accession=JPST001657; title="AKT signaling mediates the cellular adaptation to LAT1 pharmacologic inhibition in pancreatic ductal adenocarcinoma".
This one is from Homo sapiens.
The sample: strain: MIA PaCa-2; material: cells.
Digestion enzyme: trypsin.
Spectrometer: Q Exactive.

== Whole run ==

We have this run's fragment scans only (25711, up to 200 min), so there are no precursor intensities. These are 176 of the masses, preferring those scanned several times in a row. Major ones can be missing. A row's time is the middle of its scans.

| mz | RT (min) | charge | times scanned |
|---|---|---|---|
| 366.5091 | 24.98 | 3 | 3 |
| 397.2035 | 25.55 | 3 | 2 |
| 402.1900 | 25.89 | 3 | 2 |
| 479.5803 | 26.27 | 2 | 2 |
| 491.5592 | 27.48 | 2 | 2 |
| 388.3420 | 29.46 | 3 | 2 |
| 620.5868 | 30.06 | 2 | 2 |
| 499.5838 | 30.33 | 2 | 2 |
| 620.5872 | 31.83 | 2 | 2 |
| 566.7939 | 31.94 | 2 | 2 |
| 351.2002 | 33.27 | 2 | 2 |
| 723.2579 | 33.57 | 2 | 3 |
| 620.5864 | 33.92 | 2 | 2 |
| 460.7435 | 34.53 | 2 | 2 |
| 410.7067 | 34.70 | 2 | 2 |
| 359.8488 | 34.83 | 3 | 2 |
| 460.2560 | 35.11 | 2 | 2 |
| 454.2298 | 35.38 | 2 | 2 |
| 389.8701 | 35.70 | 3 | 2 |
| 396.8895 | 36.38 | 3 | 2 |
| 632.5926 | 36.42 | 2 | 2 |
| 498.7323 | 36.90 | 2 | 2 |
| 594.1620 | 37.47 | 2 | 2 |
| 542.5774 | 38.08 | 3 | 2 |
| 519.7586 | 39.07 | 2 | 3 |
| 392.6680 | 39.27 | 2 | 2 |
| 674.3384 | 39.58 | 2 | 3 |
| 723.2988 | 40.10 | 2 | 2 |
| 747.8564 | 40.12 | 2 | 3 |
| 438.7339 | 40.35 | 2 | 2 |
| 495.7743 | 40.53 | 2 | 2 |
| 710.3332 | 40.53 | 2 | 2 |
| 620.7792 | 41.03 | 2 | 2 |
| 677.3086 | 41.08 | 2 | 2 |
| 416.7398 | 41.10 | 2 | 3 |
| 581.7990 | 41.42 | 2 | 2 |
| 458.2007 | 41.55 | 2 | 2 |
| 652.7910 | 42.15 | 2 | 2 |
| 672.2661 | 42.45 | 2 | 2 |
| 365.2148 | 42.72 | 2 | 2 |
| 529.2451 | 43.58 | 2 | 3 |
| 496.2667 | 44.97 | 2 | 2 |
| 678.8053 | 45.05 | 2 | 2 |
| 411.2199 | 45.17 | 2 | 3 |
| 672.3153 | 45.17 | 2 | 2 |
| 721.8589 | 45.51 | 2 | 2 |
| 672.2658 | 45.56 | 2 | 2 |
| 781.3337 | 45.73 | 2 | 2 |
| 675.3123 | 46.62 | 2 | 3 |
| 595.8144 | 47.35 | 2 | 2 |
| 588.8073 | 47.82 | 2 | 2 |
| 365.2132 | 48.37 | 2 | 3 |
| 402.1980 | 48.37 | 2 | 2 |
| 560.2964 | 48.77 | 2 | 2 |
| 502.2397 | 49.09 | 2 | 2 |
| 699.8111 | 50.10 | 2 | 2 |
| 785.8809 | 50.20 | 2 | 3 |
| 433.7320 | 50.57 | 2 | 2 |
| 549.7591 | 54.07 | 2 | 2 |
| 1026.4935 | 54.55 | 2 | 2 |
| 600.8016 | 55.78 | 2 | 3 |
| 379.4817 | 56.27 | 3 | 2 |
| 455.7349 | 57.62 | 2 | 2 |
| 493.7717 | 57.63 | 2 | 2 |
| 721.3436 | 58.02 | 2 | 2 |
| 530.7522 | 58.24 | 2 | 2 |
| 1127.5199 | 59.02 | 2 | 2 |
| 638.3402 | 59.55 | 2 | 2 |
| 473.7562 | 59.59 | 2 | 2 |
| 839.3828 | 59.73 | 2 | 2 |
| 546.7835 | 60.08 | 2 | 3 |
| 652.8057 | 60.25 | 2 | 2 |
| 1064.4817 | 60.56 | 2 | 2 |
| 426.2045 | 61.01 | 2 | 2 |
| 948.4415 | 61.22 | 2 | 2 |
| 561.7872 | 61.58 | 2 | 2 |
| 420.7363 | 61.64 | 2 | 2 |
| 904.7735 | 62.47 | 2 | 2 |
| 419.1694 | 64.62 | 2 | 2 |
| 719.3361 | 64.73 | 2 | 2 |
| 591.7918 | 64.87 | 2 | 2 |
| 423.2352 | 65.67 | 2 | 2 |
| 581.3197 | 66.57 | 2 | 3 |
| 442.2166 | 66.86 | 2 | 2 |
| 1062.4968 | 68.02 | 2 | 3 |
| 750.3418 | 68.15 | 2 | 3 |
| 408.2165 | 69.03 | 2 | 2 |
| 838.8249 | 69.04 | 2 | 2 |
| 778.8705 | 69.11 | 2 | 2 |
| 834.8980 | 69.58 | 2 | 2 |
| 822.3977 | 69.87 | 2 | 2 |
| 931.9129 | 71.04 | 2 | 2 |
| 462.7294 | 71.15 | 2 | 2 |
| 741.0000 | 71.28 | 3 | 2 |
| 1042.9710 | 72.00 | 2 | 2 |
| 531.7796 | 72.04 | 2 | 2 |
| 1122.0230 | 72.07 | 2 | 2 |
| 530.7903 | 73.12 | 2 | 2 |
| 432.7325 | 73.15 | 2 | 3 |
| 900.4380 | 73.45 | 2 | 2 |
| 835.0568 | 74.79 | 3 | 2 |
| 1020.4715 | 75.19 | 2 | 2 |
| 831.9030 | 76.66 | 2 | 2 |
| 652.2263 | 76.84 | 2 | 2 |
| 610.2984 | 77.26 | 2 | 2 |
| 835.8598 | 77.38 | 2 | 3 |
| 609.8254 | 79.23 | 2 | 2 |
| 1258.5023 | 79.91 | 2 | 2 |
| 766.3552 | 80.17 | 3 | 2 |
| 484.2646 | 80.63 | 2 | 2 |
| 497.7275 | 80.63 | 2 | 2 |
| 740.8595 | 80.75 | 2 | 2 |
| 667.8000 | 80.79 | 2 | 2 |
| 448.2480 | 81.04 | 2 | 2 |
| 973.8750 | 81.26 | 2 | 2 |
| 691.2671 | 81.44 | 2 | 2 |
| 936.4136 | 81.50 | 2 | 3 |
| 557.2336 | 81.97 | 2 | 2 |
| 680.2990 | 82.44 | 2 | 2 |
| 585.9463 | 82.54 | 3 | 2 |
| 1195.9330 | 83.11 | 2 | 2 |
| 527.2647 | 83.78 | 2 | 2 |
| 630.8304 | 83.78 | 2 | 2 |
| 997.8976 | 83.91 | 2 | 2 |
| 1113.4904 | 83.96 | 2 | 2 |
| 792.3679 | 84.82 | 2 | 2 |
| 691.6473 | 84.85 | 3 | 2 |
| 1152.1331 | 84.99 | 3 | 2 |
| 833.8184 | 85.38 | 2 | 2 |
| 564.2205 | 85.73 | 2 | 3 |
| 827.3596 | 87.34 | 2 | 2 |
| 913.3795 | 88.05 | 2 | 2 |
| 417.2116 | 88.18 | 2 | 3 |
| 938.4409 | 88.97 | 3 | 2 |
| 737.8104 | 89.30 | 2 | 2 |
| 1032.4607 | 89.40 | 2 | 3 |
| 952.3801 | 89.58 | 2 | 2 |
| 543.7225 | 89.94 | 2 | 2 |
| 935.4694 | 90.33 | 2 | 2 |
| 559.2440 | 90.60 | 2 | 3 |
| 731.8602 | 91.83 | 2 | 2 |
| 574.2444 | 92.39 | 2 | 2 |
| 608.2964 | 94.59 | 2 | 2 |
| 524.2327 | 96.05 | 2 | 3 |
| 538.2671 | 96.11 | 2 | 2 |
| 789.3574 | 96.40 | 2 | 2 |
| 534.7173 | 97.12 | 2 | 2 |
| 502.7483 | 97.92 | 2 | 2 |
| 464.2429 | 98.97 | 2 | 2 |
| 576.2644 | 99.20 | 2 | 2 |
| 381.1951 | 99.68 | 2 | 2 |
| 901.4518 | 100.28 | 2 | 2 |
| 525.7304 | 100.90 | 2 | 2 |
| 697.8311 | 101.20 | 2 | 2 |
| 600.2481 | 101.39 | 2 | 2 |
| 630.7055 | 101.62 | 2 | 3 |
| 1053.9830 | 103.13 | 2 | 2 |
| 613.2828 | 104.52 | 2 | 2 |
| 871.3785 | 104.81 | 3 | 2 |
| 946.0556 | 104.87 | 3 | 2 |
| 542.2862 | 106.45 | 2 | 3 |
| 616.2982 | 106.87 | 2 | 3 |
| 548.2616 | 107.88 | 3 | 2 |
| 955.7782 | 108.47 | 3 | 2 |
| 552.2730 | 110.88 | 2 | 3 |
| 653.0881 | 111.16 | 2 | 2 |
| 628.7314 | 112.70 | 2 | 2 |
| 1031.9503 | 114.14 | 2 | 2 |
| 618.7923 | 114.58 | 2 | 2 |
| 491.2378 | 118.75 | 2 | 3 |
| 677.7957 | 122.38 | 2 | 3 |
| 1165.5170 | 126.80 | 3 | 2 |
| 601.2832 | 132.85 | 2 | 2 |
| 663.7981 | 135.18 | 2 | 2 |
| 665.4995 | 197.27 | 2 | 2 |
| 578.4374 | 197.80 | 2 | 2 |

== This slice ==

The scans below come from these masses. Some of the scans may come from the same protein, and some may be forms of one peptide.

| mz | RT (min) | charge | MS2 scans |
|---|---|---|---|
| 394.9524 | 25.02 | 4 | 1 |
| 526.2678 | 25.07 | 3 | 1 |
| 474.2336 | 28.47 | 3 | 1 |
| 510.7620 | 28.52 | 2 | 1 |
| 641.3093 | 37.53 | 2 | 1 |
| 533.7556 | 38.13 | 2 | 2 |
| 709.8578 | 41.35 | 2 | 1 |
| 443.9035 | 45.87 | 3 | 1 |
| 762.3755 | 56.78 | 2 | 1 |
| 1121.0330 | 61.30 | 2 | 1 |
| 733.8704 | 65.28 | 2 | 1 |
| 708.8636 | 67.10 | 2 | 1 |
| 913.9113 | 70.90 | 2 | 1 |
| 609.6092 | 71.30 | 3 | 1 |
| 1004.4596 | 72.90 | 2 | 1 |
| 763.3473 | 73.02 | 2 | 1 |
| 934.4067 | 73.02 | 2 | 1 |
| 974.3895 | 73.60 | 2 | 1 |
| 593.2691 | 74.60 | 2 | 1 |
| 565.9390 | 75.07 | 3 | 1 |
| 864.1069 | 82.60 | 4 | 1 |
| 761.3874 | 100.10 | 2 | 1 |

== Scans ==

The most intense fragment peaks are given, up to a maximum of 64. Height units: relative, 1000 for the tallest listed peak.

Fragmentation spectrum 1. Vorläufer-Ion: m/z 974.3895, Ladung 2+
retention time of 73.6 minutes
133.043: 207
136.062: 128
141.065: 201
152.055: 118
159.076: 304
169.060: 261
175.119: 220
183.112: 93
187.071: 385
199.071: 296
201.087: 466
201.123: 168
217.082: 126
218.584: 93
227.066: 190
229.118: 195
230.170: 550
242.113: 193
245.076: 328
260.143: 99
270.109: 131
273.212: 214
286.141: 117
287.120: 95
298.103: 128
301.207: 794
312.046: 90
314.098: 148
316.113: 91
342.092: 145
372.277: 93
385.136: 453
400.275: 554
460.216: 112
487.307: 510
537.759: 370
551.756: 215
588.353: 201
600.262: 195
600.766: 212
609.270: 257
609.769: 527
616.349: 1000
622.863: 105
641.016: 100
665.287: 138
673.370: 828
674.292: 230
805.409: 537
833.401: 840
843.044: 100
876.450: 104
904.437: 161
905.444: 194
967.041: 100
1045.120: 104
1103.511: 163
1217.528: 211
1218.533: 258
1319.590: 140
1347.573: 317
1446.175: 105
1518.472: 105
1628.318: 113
Annotation: 301.207 = b1 +[TMT6plex]-A | 400.275 = b2 +V | 487.307 = b3 +S | 616.349 = b4 +E | 673.370 = b5 +G | 833.401 = b6 +C[Carbamidomethyl] | 904.437 = b7 +A | 201.087 = y2-H2O | 1217.528 = b10-H3PO4 | 273.212 = a1 | 372.277 = a2 | 588.353 = a4 | 805.409 = a6 | 286.141 = int(VEG) | 298.103 = int(EGE-H2O) | 316.113 = int(EGE) | 133.043 = imm C(cam) | 230.170 = cleaved tag | 1218.533 = b10-H3PO4 iso1
Best match: [TMT6plex]-AVSEGC[Carbamidomethyl]AS[Phospho]EDEVEGEA (confidence 0.99)
Source protein: TBC1 domain family member 2A (TBC1D2, Q9BYX2)

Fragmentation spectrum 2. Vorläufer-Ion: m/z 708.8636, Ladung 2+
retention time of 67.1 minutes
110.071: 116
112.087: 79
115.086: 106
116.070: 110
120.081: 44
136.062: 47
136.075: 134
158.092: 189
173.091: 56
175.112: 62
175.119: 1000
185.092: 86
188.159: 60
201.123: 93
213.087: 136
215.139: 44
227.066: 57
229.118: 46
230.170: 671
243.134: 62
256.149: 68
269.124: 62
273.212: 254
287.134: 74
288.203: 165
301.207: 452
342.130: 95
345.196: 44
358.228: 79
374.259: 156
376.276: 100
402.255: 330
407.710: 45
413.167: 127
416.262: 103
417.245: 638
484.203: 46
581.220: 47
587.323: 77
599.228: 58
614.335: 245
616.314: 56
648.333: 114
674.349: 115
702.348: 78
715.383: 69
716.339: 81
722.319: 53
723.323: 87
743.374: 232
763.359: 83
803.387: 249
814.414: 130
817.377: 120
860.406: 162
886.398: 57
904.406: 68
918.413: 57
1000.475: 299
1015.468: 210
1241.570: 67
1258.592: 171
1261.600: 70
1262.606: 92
Annotation: 175.119 = y1 +R | 417.245 = y3 +LE | 674.349 = y6 +AAD | 803.387 = y7 +E | 918.413 = y8 +D | 1015.468 = y9 +P | 301.207 = b1 +[TMT6plex]-A | 402.255 = b2 +T | 614.335 = b4 +PD | 743.374 = b5 +E | 814.414 = b6 +A | 1000.475 = b8 +AD | 158.092 = y1-NH3 | 287.134 = y2-NH3 | 273.212 = a1 | 374.259 = a2 | 715.383 = a5 | 185.092 = int(PD-CO) | 201.123 = int(DL-CO) | 213.087 = int(PD) | 215.139 = int(LE-CO) | 229.118 = int(DL) | 243.134 = int(LE) | 342.130 = int(PDE) | 413.167 = int(PDEA) | 484.203 = int(PDEAA) | 599.228 = int(PDEAAD) | 112.087 = imm R-NH3 | 230.170 = cleaved tag
Best match: [TMT6plex]-ATPDEAADLER (confidence 0.99)
Source protein: Palmitoyltransferase ZDHHC14 (ZDHHC14, Q8IZN3)

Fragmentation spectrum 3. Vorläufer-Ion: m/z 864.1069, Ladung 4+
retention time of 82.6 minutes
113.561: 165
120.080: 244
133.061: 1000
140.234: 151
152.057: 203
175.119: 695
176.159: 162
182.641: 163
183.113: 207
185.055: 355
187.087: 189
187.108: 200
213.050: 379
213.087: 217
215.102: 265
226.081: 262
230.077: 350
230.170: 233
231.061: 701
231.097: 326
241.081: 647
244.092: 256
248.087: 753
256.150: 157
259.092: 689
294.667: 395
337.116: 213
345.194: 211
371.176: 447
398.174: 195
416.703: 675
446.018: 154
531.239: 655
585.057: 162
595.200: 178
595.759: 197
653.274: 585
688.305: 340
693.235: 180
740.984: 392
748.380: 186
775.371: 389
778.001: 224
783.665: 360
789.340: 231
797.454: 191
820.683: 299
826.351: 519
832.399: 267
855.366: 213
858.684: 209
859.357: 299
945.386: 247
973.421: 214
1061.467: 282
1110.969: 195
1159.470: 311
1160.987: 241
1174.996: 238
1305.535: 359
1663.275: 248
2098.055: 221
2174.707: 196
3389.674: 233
Annotation: 133.061 = y1 +N | 248.087 = y2 +D | 294.667 = b3++ +[TMT6plex]-SRD | 832.399 = b5 +ED | 416.703 = b5++ | 1061.467 = b7 +ND | 531.239 = b7++ | 595.759 = b8++ +E | 1305.535 = b9 +D | 653.274 = b9++ | 1174.996 = b17++ | 783.665 = b17+++ | 826.351 = b18+++ +Q | 230.077 = y2-H2O | 231.061 = y2-NH3 | 230.170 = cleaved tag
Best match: [TMT6plex]-SRDEDNDEDEERLEEEEQNEEEEVDN (confidence 0.90)
Source protein: DNA polymerase epsilon subunit 3 (POLE3, Q9NRF9)

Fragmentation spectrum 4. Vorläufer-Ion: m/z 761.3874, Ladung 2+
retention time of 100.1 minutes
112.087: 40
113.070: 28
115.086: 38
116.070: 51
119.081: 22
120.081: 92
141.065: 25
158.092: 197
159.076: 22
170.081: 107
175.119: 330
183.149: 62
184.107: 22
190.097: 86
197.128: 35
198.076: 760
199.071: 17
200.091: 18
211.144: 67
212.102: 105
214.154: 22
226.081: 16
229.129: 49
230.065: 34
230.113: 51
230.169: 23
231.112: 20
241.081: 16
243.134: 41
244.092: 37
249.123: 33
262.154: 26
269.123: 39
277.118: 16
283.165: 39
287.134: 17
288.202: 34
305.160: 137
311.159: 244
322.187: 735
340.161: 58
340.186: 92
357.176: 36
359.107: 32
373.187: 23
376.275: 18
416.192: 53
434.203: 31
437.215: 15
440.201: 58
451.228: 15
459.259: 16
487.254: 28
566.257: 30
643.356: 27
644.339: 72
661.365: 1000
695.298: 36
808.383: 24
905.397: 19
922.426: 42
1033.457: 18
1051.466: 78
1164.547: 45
Annotation: 175.119 = y1 +R | 322.187 = y2 +F | 437.215 = y3 +D | 566.257 = y4 +E | 695.298 = y5 +E | 808.383 = y6 +I | 922.426 = y7 +N | 1051.466 = y8 +E | 1164.547 = y9 +I | 158.092 = y1-NH3 | 305.160 = y2-NH3 | 905.397 = y7-NH3 | 1033.457 = y8-H2O | 357.176 = int(IEN) | 112.087 = imm R-NH3 | 120.081 = imm F | 230.169 = cleaved tag
Best match: [TMT6plex]-QIENIEEDFR (confidence 0.99)
Source protein: Alpha-actinin-1 (ACTN1, P12814) (or a close relative)

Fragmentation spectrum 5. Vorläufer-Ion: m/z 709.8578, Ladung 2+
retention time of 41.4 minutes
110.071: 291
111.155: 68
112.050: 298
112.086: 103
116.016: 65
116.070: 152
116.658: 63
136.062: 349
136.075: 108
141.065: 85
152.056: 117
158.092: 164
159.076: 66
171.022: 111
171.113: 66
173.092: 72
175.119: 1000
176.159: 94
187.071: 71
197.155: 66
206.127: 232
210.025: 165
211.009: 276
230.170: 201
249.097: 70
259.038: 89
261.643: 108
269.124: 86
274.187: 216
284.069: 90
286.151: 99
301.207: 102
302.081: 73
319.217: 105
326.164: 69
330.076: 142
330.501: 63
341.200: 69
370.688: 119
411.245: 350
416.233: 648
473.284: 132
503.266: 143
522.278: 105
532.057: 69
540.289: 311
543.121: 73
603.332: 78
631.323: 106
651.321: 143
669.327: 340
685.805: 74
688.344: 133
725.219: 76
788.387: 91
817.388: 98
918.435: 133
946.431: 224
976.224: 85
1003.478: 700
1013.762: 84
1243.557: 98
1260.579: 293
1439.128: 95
Annotation: 175.119 = y1 +R | 274.187 = y2 +V | 788.387 = y7 | 1003.478 = y10 +SGA | 416.233 = b2 +[TMT6plex]-EG | 503.266 = b3 +S | 631.323 = b5 +GA | 158.092 = y1-NH3 | 603.332 = a5 | 112.086 = imm R-NH3 | 230.170 = cleaved tag
Best match: [TMT6plex]-EGSGAQGEAEVR (confidence 0.60)
Source protein: Trinucleotide repeat-containing gene 18 protein (TNRC18, O15417), if the peptide is right

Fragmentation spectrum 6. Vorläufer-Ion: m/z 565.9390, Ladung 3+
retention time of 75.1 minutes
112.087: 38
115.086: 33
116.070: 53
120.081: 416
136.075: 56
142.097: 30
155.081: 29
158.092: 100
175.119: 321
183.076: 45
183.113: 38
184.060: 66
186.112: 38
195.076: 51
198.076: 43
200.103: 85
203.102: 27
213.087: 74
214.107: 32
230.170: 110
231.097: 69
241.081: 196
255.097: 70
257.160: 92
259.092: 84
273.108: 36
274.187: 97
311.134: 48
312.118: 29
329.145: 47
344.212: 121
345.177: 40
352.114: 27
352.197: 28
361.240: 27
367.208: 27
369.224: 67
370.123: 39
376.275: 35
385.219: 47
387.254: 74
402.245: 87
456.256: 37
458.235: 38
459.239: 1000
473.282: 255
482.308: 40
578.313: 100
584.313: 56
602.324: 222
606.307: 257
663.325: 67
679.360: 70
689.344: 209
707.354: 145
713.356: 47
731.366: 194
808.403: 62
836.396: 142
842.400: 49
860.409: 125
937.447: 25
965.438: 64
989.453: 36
Annotation: 175.119 = y1 +R | 274.187 = y2 +V | 402.245 = y3 +Q | 473.282 = y4 +A | 602.324 = y5 +E | 731.366 = y6 +E | 860.409 = y7 +E | 989.453 = y8 +E | 344.212 = b1 +[TMT6plex]-N | 459.239 = b2 +D | 606.307 = b3 +F | 707.354 = b4 +T | 836.396 = b5 +E | 965.438 = b6 +E | 158.092 = y1-NH3 | 257.160 = y2-NH3 | 385.219 = y3-NH3 | 456.256 = y4-NH3 | 584.313 = y5-H2O | 713.356 = y6-H2O | 842.400 = y7-H2O | 689.344 = b4-H2O | 578.313 = a3 | 679.360 = a4 | 808.403 = a5 | 937.447 = a6 | 200.103 = int(AQ) | 203.102 = int(TE-CO) | 213.087 = int(TE-H2O) | 231.097 = int(TE) | 241.081 = int(EE-H2O) | 259.092 = int(EE) | 311.134 = int(EAQ-H2O) | 329.145 = int(EAQ) | 112.087 = imm R-NH3 | 120.081 = imm F | 230.170 = cleaved tag
Best match: [TMT6plex]-NDFTEEEEAQVR (confidence 0.99)
Source protein: S-phase kinase-associated protein 1 (SKP1, P63208)

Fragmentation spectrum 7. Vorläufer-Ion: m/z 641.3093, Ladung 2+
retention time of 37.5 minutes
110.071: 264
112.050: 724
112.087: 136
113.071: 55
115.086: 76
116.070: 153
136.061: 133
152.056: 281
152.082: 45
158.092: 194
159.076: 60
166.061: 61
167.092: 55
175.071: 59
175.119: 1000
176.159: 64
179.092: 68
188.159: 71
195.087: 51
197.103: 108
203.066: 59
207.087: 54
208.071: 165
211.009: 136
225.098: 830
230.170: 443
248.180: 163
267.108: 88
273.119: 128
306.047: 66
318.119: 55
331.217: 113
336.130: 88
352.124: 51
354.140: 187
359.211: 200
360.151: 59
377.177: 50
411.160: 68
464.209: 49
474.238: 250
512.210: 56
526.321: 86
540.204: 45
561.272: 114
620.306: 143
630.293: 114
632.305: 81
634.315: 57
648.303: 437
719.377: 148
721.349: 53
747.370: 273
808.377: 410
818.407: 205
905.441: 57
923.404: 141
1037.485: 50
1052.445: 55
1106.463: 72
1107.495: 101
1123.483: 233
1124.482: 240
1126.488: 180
Annotation: 175.119 = y1 +R | 377.177 = y3 +SD | 464.209 = y4 +S | 634.315 = y6 +VA | 721.349 = y7 +S | 808.377 = y8 +S | 923.404 = y9 +D | 359.211 = b1 +[TMT6plex]-E | 474.238 = b2 +D | 561.272 = b3 +S | 648.303 = b4 +S | 747.370 = b5 +V | 818.407 = b6 +A | 905.441 = b7 +S | 1107.495 = b9 +SD | 158.092 = y1-NH3 | 273.119 = y2-NH3 | 360.151 = y3-NH3 | 630.293 = b4-H2O | 331.217 = a1 | 620.306 = a4 | 719.377 = a5 | 632.305 = precursor-H2O++ | 112.087 = imm R-NH3 | 230.170 = cleaved tag
Best match: [TMT6plex]-EDSSVASSDR (confidence 0.99)
Source protein: Transcription regulator protein BACH1 (BACH1, O14867)

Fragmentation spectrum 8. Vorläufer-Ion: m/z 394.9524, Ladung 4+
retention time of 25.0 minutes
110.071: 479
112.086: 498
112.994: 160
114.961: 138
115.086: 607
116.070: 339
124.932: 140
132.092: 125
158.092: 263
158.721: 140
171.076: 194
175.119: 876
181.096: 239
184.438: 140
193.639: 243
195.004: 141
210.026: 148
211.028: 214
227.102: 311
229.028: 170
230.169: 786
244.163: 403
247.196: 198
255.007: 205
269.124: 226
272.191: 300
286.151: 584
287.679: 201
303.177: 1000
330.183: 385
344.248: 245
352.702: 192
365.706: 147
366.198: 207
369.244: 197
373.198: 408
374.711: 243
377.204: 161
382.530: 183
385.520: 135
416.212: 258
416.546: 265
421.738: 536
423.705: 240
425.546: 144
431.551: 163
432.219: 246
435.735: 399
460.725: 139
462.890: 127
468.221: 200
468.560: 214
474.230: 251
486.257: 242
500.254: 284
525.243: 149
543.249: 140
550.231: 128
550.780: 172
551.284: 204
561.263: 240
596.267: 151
Annotation: 175.119 = y1 +R | 303.177 = y2 +Q | 432.219 = y3 +E | 561.263 = y4 +E | 423.705 = y6++ +RE | 596.267 = y9++ +ESE | 193.639 = b1++ +[TMT6plex]-R | 366.198 = b4++ +ESE | 382.530 = b7+++ +REE | 425.546 = b8+++ +E | 158.092 = y1-NH3 | 286.151 = y2-NH3 | 543.249 = y4-H2O | 435.735 = b5-NH3++ | 500.254 = b6-NH3++ | 112.086 = imm R-NH3 | 230.169 = cleaved tag
Best match: [TMT6plex]-RESEREEEQR (confidence 0.95)
Source protein: Epidermal growth factor receptor substrate 15 (EPS15, P42566)

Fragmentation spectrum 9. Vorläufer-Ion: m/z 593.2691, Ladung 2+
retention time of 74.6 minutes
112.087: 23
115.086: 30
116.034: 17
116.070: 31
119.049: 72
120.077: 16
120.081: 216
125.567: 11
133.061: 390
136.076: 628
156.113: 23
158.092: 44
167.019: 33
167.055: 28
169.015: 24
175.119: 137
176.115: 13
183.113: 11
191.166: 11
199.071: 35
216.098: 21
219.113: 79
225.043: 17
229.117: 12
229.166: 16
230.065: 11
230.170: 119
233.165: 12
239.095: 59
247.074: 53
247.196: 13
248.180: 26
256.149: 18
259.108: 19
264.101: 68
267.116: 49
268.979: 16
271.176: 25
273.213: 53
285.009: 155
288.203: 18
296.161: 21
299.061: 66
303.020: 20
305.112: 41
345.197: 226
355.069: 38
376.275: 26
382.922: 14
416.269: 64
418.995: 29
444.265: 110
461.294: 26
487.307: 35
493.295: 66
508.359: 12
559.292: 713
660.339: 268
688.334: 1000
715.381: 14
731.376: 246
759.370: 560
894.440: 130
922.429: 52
Annotation: 133.061 = y1 +N | 264.101 = y2 +M | 345.197 = b1 +[TMT6plex]-D | 444.265 = b2 +V | 559.292 = b3 +D | 688.334 = b4 +E | 759.370 = b5 +A | 922.429 = b6 +Y | 116.034 = y1-NH3 | 247.074 = y2-NH3 | 416.269 = a2 | 660.339 = a4 | 731.376 = a5 | 894.440 = a6 | 136.076 = imm Y | 230.170 = cleaved tag
Best match: [TMT6plex]-DVDEAYMN (confidence 0.99)
Source protein: Keratin, type II cytoskeletal 8 (KRT8, P05787) (or a close relative)

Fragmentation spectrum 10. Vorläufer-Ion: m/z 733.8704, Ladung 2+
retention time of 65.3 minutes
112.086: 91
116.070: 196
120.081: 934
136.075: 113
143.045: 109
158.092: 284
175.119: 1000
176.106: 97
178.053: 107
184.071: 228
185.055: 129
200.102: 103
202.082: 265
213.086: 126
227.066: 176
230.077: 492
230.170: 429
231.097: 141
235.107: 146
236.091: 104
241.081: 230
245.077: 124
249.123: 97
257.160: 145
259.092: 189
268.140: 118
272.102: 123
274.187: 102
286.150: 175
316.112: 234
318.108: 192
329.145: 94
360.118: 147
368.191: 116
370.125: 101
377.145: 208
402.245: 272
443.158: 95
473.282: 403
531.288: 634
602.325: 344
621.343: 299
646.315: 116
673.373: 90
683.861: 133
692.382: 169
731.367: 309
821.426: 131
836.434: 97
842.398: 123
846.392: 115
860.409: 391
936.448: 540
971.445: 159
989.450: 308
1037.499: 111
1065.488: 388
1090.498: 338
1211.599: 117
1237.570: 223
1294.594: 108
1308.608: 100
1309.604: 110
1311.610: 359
Relative to scan 6, the neutral mass is about 229.07 Da lighter. Shared peaks include scan 6's y1, y2, y3, y4, y5, y6, y7 and y8.
Annotation: 175.119 = y1 +R | 274.187 = y2 +V | 402.245 = y3 +Q | 473.282 = y4 +A | 602.325 = y5 +E | 731.367 = y6 +E | 860.409 = y7 +E | 989.450 = y8 +E | 1090.498 = y9 +T | 1065.488 = b7 | 158.092 = y1-NH3 | 257.160 = y2-NH3 | 842.398 = y7-H2O | 971.445 = y8-H2O | 1037.499 = a7 | 329.145 = int(EAQ) | 112.086 = imm R-NH3 | 120.081 = imm F | 230.170 = cleaved tag
Best match: [TMT6plex]-FTEEEEAQVR (confidence 0.99)
Source protein: S-phase kinase-associated protein 1 (SKP1, P63208)

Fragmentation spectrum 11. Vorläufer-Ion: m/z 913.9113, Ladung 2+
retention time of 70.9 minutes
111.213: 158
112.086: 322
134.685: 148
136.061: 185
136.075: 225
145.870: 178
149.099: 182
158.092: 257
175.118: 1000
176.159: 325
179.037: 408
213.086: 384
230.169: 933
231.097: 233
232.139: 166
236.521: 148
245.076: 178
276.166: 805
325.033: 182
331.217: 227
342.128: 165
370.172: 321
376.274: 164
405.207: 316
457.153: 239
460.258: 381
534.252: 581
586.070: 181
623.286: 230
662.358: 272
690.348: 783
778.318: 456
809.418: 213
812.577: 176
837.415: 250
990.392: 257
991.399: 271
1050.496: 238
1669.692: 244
Annotation: 175.118 = y1 +R | 276.166 = y2 +T | 405.207 = y3 +E | 534.252 = y4 +E | 778.318 = y6 +ED | 990.392 = y8 +PD | 331.217 = b1 +[TMT6plex]-T | 460.258 = b2 +E | 690.348 = b4 +TE | 837.415 = b5 +F | 158.092 = y1-NH3 | 662.358 = a4 | 809.418 = a5 | 213.086 = int(PD) | 231.097 = int(ET) | 245.076 = int(DE) | 342.128 = int(PDE) | 457.153 = int(PDED) | 112.086 = imm R-NH3 | 230.169 = cleaved tag | 991.399 = y8 iso1
Best match: [TMT6plex]-TETEFPDEDEETR (confidence 0.99)
Source protein: RNA-binding protein 33 (RBM33, Q96EV2)

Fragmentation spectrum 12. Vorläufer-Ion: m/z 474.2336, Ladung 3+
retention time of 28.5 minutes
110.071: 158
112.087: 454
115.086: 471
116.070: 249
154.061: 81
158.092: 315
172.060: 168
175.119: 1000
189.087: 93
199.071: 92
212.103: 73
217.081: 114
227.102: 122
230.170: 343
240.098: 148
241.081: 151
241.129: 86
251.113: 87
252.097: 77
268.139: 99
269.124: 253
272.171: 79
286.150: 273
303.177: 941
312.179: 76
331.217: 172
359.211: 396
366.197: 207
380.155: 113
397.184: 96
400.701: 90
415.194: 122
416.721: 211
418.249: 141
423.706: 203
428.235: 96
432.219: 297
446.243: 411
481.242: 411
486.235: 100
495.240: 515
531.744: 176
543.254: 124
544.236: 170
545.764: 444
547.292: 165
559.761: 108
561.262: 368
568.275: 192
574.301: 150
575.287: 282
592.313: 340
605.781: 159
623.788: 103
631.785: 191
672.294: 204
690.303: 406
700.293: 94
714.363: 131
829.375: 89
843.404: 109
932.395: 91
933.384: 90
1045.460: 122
Compared with scan 8, this peptide measures about 156.10 Da lighter. Recurring here: scan 8's y1, y2, y3, y4 and y6++.
Annotation: 175.119 = y1 +R | 303.177 = y2 +Q | 432.219 = y3 +E | 561.262 = y4 +E | 690.303 = y5 +E | 423.706 = y6++ +R | 531.744 = y8++ +SE | 359.211 = b1 +[TMT6plex]-E | 446.243 = b2 +S | 575.287 = b3 +E | 366.197 = b4++ +R | 495.240 = b6++ +EE | 559.761 = b7++ +E | 623.788 = b8++ +Q | 158.092 = y1-NH3 | 286.150 = y2-NH3 | 415.194 = y3-NH3 | 543.254 = y4-H2O | 544.236 = y4-NH3 | 672.294 = y5-H2O | 829.375 = y6-NH3 | 1045.460 = y8-NH3 | 428.235 = b2-H2O | 714.363 = b4-NH3 | 843.404 = b5-NH3 | 486.235 = b6-H2O++ | 331.217 = a1 | 418.249 = a2 | 547.292 = a3 | 189.087 = int(SE-CO) | 199.071 = int(SE-H2O) | 217.081 = int(SE) | 112.087 = imm R-NH3 | 230.170 = cleaved tag
Best match: [TMT6plex]-ESEREEEQR (confidence 0.99)
Source protein: Epidermal growth factor receptor substrate 15 (EPS15, P42566)

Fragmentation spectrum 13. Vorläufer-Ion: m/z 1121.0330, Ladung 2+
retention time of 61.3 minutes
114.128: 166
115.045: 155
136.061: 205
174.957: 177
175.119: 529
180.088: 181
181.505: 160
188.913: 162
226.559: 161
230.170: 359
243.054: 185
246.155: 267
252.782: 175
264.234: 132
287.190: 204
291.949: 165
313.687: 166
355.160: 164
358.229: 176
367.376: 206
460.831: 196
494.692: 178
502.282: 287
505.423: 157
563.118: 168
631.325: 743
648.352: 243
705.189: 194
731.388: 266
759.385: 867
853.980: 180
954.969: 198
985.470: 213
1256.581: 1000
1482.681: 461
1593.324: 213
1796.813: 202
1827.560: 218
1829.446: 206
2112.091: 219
Annotation: 175.119 = y1 +R | 246.155 = y2 +A | 1256.581 = y14 | 1482.681 = y16 +PE | 1796.813 = y19 +GEQ | 287.190 = b1 +[TMT6plex]-G | 358.229 = b2 +A | 502.282 = b4 +SG | 631.325 = b5 +E | 759.385 = b6 +Q | 985.470 = b8 +PE | 731.388 = a6 | 355.160 = int(EQP) | 230.170 = cleaved tag
Best match: [TMT6plex]-GASGEQPEPGEAAAGGAAEEAR (confidence 0.90)
Source protein: Golgi resident protein GCP60 (ACBD3, Q9H3P7)

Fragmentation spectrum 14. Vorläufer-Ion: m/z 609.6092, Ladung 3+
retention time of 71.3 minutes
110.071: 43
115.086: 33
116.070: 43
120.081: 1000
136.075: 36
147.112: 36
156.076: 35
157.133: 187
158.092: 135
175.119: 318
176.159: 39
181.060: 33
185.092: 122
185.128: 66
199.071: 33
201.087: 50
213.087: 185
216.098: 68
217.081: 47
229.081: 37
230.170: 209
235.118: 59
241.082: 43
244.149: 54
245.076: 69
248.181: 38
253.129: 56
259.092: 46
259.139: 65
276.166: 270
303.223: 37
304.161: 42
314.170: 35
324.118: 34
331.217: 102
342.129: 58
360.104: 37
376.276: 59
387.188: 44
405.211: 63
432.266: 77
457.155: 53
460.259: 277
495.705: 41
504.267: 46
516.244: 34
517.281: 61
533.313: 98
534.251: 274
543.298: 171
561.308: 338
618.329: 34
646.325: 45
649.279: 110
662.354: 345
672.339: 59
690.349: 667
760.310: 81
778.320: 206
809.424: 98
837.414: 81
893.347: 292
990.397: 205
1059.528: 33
Same neutral mass as scan 11, in a different charge state and at about the same time. Recurring here: scan 11's b4, b5, y1, y2, y3, y4, y6 and y8.
Annotation: 175.119 = y1 +R | 276.166 = y2 +T | 405.211 = y3 +E | 534.251 = y4 +E | 649.279 = y5 +D | 778.320 = y6 +E | 893.347 = y7 +D | 990.397 = y8 +P | 495.705 = y8++ | 331.217 = b1 +[TMT6plex]-T | 460.259 = b2 +E | 561.308 = b3 +T | 690.349 = b4 +E | 837.414 = b5 +F | 158.092 = y1-NH3 | 259.139 = y2-NH3 | 516.244 = y4-H2O | 760.310 = y6-H2O | 543.298 = b3-H2O | 672.339 = b4-H2O | 303.223 = a1 | 432.266 = a2 | 533.313 = a3 | 662.354 = a4 | 809.424 = a5 | 185.092 = int(PD-CO) | 213.087 = int(PD) | 217.081 = int(DE-CO) | 241.082 = int(EE-H2O) | 245.076 = int(DE) | 259.092 = int(EE) | 324.118 = int(PDE-H2O) | 342.129 = int(PDE) | 360.104 = int(DED) | 457.155 = int(PDED) | 120.081 = imm F | 230.170 = cleaved tag
Best match: [TMT6plex]-TETEFPDEDEETR (confidence 0.99)
Source protein: RNA-binding protein 33 (RBM33, Q96EV2)

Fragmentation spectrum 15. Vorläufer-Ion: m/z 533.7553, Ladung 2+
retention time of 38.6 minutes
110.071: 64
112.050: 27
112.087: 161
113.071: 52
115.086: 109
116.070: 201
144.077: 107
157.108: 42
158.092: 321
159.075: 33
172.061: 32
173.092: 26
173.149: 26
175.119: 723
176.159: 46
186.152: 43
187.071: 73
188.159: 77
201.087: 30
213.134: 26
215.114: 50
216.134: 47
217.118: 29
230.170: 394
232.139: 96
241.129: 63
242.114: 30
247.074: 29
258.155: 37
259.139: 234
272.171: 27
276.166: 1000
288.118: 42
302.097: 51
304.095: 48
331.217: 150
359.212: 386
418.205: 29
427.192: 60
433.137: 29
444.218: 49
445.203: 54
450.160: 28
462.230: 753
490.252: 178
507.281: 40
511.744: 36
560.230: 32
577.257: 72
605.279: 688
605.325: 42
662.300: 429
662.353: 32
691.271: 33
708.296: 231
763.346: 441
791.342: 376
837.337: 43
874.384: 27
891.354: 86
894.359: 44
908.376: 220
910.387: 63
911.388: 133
Annotation: 175.119 = y1 +R | 276.166 = y2 +T | 462.230 = y4 +GE | 577.257 = y5 +N[Deamidated] | 708.296 = y6 +M | 359.212 = b1 +[TMT6plex]-E | 490.252 = b2 +M | 605.279 = b3 +N[Deamidated] | 662.300 = b4 +G | 791.342 = b5 +E | 157.108 = y1-H2O | 158.092 = y1-NH3 | 258.155 = y2-H2O | 259.139 = y2-NH3 | 444.218 = y4-H2O | 445.203 = y4-NH3 | 560.230 = y5-NH3 | 691.271 = y6-NH3 | 874.384 = b6-H2O | 331.217 = a1 | 763.346 = a5 | 159.075 = int(GE-CO) | 187.071 = int(GE) | 247.074 = int(MN[Deamidated]) | 288.118 = int(GET) | 302.097 = int(N[Deamidated]GE) | 304.095 = int(MN[Deamidated]G) | 433.137 = int(MN[Deamidated]GE) | 112.087 = imm R-NH3 | 230.170 = cleaved tag
Best match: [TMT6plex]-EMN[Deamidated]GETR (confidence 0.99)
Source protein: Nucleolar RNA helicase 2 (DDX21, Q9NR30)

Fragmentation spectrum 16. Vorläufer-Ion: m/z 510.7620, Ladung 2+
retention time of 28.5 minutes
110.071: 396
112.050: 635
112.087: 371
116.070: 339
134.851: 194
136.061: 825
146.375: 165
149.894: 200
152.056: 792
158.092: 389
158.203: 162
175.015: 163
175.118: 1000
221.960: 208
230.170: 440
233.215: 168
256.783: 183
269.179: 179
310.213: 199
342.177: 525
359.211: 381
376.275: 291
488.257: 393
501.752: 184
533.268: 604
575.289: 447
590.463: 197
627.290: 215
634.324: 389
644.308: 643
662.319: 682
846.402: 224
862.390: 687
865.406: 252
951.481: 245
Annotation: 175.118 = y1 +R | 533.268 = y5 | 359.211 = b1 +[TMT6plex]-E | 488.257 = b2 +E | 575.289 = b3 +S | 662.319 = b4 +S | 846.402 = b6 +PS | 158.092 = y1-NH3 | 342.177 = y3-NH3 | 644.308 = b4-H2O | 634.324 = a4 | 501.752 = precursor-H2O++ | 112.087 = imm R-NH3 | 230.170 = cleaved tag
Best match: [TMT6plex]-EESSPSR (confidence 0.90)
Source protein: Adenylyl cyclase-associated protein 2 (CAP2, P40123)

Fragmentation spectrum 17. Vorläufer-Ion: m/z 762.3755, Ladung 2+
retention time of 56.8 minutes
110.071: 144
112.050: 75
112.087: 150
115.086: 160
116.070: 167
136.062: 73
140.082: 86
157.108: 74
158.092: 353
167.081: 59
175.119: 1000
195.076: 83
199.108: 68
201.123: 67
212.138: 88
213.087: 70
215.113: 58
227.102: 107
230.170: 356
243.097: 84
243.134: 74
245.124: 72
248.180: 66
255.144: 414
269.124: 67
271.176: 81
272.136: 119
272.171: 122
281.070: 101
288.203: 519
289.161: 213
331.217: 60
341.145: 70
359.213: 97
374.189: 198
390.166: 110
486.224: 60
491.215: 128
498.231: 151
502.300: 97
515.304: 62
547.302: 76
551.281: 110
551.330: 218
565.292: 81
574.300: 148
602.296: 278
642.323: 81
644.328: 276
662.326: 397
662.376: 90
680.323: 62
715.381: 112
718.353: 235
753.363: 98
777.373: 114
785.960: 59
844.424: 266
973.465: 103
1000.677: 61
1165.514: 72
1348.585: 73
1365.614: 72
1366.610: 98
Annotation: 175.119 = y1 +R | 551.281 = y5 | 680.323 = y6 +E | 359.213 = b1 +[TMT6plex]-E | 602.296 = b3 +NE | 715.381 = b4 +L | 844.424 = b5 +E | 973.465 = b6 +E | 157.108 = y1-H2O | 158.092 = y1-NH3 | 245.124 = y2-NH3 | 331.217 = a1 | 574.300 = a3 | 753.363 = precursor-H2O++ | 112.087 = imm R-NH3 | 230.170 = cleaved tag
Best match: [TMT6plex]-ENELEETSTSR (confidence 0.99)
Source protein: Transcription factor TFIIIB component B'' homolog (BDP1, A6H8Y1)

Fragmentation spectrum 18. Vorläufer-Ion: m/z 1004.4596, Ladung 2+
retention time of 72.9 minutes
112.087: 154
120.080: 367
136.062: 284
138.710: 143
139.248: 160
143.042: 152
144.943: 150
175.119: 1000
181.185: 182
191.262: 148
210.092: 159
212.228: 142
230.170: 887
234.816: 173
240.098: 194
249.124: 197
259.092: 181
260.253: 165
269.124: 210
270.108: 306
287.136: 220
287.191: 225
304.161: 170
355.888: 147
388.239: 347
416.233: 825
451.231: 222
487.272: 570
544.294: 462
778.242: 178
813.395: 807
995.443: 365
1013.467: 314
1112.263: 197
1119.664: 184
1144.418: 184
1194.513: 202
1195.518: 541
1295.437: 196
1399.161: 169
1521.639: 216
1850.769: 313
Annotation: 175.119 = y1 +R | 304.161 = y2 +E | 451.231 = y3 +F | 995.443 = y8 | 1195.518 = y10 +AE | 1521.639 = y14 | 287.191 = b1 +[TMT6plex]-G | 416.233 = b2 +E | 487.272 = b3 +A | 544.294 = b4 +G | 813.395 = b7 +PGD | 1013.467 = b9 +AE | 287.136 = y2-NH3 | 388.239 = a2 | 270.108 = int(PGD) | 112.087 = imm R-NH3 | 120.080 = imm F | 230.170 = cleaved tag
Best match: [TMT6plex]-GEAGPGDAESQEAEFER (confidence 0.99)
Source protein: Nesprin-3 (SYNE3, Q6ZMZ3)

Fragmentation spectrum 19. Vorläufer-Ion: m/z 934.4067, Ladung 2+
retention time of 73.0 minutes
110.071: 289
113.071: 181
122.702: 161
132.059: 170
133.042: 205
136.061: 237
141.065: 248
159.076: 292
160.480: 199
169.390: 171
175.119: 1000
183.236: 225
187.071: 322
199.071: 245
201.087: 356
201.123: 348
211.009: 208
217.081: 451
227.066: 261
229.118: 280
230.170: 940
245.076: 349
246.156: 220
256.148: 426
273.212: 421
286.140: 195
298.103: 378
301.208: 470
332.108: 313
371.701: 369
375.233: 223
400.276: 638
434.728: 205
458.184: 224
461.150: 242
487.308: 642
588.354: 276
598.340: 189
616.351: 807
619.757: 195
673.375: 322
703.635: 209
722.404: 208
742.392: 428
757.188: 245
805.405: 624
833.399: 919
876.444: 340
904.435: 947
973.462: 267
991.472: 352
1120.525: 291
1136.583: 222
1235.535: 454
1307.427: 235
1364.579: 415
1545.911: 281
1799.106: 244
Compared with scan 1, the neutral mass is about 79.97 Da lighter. The peaks in common include scan 1's b1, b2, b3, b4, b5, b6 and b7.
Annotation: 301.208 = b1 +[TMT6plex]-A | 400.276 = b2 +V | 487.308 = b3 +S | 616.351 = b4 +E | 673.375 = b5 +G | 833.399 = b6 +C[Carbamidomethyl] | 904.435 = b7 +A | 991.472 = b8 +S | 1120.525 = b9 +E | 1235.535 = b10 +D | 1364.579 = b11 +E | 201.087 = y2-H2O | 598.340 = b4-H2O | 973.462 = b8-H2O | 273.212 = a1 | 588.354 = a4 | 805.405 = a6 | 876.444 = a7 | 286.140 = int(VEG) | 332.108 = int(SED) | 461.150 = int(SEDE) | 133.042 = imm C(cam) | 230.170 = cleaved tag
Best match: [TMT6plex]-AVSEGC[Carbamidomethyl]ASEDEVEGEA (confidence 0.99)
Source protein: TBC1 domain family member 2A (TBC1D2, Q9BYX2)

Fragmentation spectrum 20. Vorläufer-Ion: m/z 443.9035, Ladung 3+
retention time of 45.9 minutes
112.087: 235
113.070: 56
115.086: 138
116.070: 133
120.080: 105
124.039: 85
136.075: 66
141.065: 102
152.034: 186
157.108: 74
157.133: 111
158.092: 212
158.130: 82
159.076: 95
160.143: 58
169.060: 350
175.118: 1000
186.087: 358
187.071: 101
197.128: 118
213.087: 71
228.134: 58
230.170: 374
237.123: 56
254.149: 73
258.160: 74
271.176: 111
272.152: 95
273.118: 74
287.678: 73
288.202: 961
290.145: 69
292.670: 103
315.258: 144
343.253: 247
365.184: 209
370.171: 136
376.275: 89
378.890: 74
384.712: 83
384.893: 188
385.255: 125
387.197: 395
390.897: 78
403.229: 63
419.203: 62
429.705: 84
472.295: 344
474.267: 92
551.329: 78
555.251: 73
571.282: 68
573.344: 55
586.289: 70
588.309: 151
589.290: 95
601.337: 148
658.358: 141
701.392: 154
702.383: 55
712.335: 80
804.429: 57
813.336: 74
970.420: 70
Annotation: 175.118 = y1 +R | 290.145 = y2 +D | 387.197 = y3 +P | 272.152 = y4++ +R | 365.184 = y6++ +GE | 429.705 = y7++ +E | 343.253 = b1 +[TMT6plex]-I | 472.295 = b2 +E | 601.337 = b3 +E | 658.358 = b4 +G | 157.108 = y1-H2O | 158.092 = y1-NH3 | 273.118 = y2-NH3 | 370.171 = y3-NH3 | 712.335 = y6-NH3 | 970.420 = y8-NH3 | 315.258 = a1 | 573.344 = a3 | 112.087 = imm R-NH3 | 230.170 = cleaved tag
Best match: [TMT6plex]-IEEGERPDR (confidence 0.99)
Source protein: Helicase MOV-10 (MOV10, Q9HCE1)

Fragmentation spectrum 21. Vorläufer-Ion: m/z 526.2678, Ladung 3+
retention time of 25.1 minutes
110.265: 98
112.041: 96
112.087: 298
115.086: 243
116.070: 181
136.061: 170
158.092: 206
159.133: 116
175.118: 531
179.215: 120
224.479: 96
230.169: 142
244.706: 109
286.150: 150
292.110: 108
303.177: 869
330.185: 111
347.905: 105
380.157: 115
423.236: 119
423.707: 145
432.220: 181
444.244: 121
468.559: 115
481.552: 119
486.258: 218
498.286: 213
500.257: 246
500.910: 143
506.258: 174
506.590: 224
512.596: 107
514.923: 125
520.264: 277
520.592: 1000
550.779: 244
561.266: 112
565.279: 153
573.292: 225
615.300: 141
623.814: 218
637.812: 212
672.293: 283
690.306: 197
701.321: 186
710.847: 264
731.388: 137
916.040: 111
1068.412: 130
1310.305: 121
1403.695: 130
Same neutral mass as scan 8, in a different charge state and at about the same time. Shared peaks include that scan's y1, y2, y3, y4 and y6++.
Annotation: 175.118 = y1 +R | 303.177 = y2 +Q | 432.220 = y3 +E | 561.266 = y4 +E | 690.306 = y5 +E | 423.707 = y6++ +R | 731.388 = b4 | 444.244 = b5++ +R | 573.292 = b7++ +EE | 637.812 = b8++ +E | 158.092 = y1-NH3 | 286.150 = y2-NH3 | 672.293 = y5-H2O | 498.286 = b2-NH3 | 500.257 = b6-NH3++ | 520.264 = precursor-H2O+++ | 520.592 = precursor-NH3+++ | 112.087 = imm R-NH3 | 230.169 = cleaved tag
Best match: [TMT6plex]-RESEREEEQR (confidence 0.99)
Source protein: Epidermal growth factor receptor substrate 15 (EPS15, P42566)

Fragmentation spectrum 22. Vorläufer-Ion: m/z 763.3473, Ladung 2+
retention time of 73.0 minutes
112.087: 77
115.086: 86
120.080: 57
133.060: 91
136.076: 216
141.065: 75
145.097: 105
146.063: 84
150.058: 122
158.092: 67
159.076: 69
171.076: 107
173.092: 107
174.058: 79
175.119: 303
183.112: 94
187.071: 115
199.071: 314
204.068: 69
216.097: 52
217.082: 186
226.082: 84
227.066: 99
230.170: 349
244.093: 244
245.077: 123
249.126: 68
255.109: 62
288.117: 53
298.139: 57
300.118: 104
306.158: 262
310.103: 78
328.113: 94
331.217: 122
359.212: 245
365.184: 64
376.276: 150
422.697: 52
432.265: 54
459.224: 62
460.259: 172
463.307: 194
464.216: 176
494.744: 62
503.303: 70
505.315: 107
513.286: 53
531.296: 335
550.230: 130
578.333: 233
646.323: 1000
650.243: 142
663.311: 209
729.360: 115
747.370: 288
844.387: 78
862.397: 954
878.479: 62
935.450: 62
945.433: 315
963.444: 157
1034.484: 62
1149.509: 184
Annotation: 150.058 = y1 +M | 249.126 = y2 +V | 359.212 = b1 +[TMT6plex]-E | 460.259 = b2 +T | 531.296 = b3 +A | 646.323 = b4 +D | 747.370 = b5 +T | 862.397 = b6 +D | 963.444 = b7 +T | 1034.484 = b8 +A | 1149.509 = b9 +D | 513.286 = b3-H2O | 729.360 = b5-H2O | 844.387 = b6-H2O | 945.433 = b7-H2O | 331.217 = a1 | 432.265 = a2 | 503.303 = a3 | 935.450 = a7 | 145.097 = int(TA-CO) | 159.076 = int(AD-CO) | 173.092 = int(TA) | 187.071 = int(AD) | 199.071 = int(DT-H2O) | 216.097 = int(DQ-CO) | 217.082 = int(DT) | 244.093 = int(DQ) | 288.117 = int(TAD) | 230.170 = cleaved tag
Best match: [TMT6plex]-ETADTDTADQVM (confidence 0.99)
Source protein: Alpha-actinin-1 (ACTN1, P12814)

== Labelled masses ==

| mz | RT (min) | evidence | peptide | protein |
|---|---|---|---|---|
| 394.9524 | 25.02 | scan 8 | [TMT6plex]-RESEREEEQR | EPS15 |
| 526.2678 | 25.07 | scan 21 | [TMT6plex]-RESEREEEQR | EPS15 |
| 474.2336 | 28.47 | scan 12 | [TMT6plex]-ESEREEEQR | EPS15 |
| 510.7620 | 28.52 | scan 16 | [TMT6plex]-EESSPSR | CAP2 |
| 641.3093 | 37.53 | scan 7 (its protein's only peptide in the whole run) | [TMT6plex]-EDSSVASSDR | BACH1 (rests on one peptide) |
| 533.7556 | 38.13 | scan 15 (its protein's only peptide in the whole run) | [TMT6plex]-EMN[Deamidated]GETR | DDX21 (rests on one peptide) |
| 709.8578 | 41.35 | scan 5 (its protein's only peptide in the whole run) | [TMT6plex]-EGSGAQGEAEVR (uncertain) | TNRC18, if the peptide is right (rests on one peptide) |
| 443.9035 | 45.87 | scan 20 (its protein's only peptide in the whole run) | [TMT6plex]-IEEGERPDR | MOV10 (rests on one peptide) |
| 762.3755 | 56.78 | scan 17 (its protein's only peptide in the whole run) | [TMT6plex]-ENELEETSTSR | BDP1 (rests on one peptide) |
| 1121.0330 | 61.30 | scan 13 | [TMT6plex]-GASGEQPEPGEAAAGGAAEEAR | ACBD3 |
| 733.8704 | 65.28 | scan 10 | [TMT6plex]-FTEEEEAQVR | SKP1 |
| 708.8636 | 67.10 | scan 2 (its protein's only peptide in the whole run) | [TMT6plex]-ATPDEAADLER | ZDHHC14 (rests on one peptide) |
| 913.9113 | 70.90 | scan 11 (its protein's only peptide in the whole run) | [TMT6plex]-TETEFPDEDEETR | RBM33 (rests on one peptide) |
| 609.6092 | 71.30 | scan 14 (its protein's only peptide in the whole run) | [TMT6plex]-TETEFPDEDEETR | RBM33 (rests on one peptide) |
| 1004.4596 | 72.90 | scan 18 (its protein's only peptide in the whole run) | [TMT6plex]-GEAGPGDAESQEAEFER | SYNE3 (rests on one peptide) |
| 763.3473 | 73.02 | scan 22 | [TMT6plex]-ETADTDTADQVM | ACTN1 |
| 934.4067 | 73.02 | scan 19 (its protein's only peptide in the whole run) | [TMT6plex]-AVSEGC[Carbamidomethyl]ASEDEVEGEA | TBC1D2 (rests on one peptide) |
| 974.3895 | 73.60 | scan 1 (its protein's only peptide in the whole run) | [TMT6plex]-AVSEGC[Carbamidomethyl]AS[Phospho]EDEVEGEA | TBC1D2 (rests on one peptide) |
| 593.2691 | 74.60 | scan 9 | [TMT6plex]-DVDEAYMN | KRT8 (or a close relative) |
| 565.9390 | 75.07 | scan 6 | [TMT6plex]-NDFTEEEEAQVR | SKP1 |
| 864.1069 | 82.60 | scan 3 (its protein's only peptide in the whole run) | [TMT6plex]-SRDEDNDEDEERLEEEEQNEEEEVDN | POLE3 (rests on one peptide) |
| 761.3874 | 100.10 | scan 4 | [TMT6plex]-QIENIEEDFR | ACTN1 (or a close relative) |

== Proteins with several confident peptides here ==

- Scans 4 and 22: 2 peptides of Alpha-actinin-1 (ACTN1, P12814). These scans cover residues 51-60 and 819-830 of its 892 residues. 1 of the peptides could also come from a close relative.
- Scans 6 and 10: 2 peptides of S-phase kinase-associated protein 1 (SKP1, P63208). These scans cover residues 143-154 of its 163 residues.
- Scans 8, 12 and 21: 2 peptides of Epidermal growth factor receptor substrate 15 (EPS15, P42566). These scans cover residues 861-870 of its 896 residues.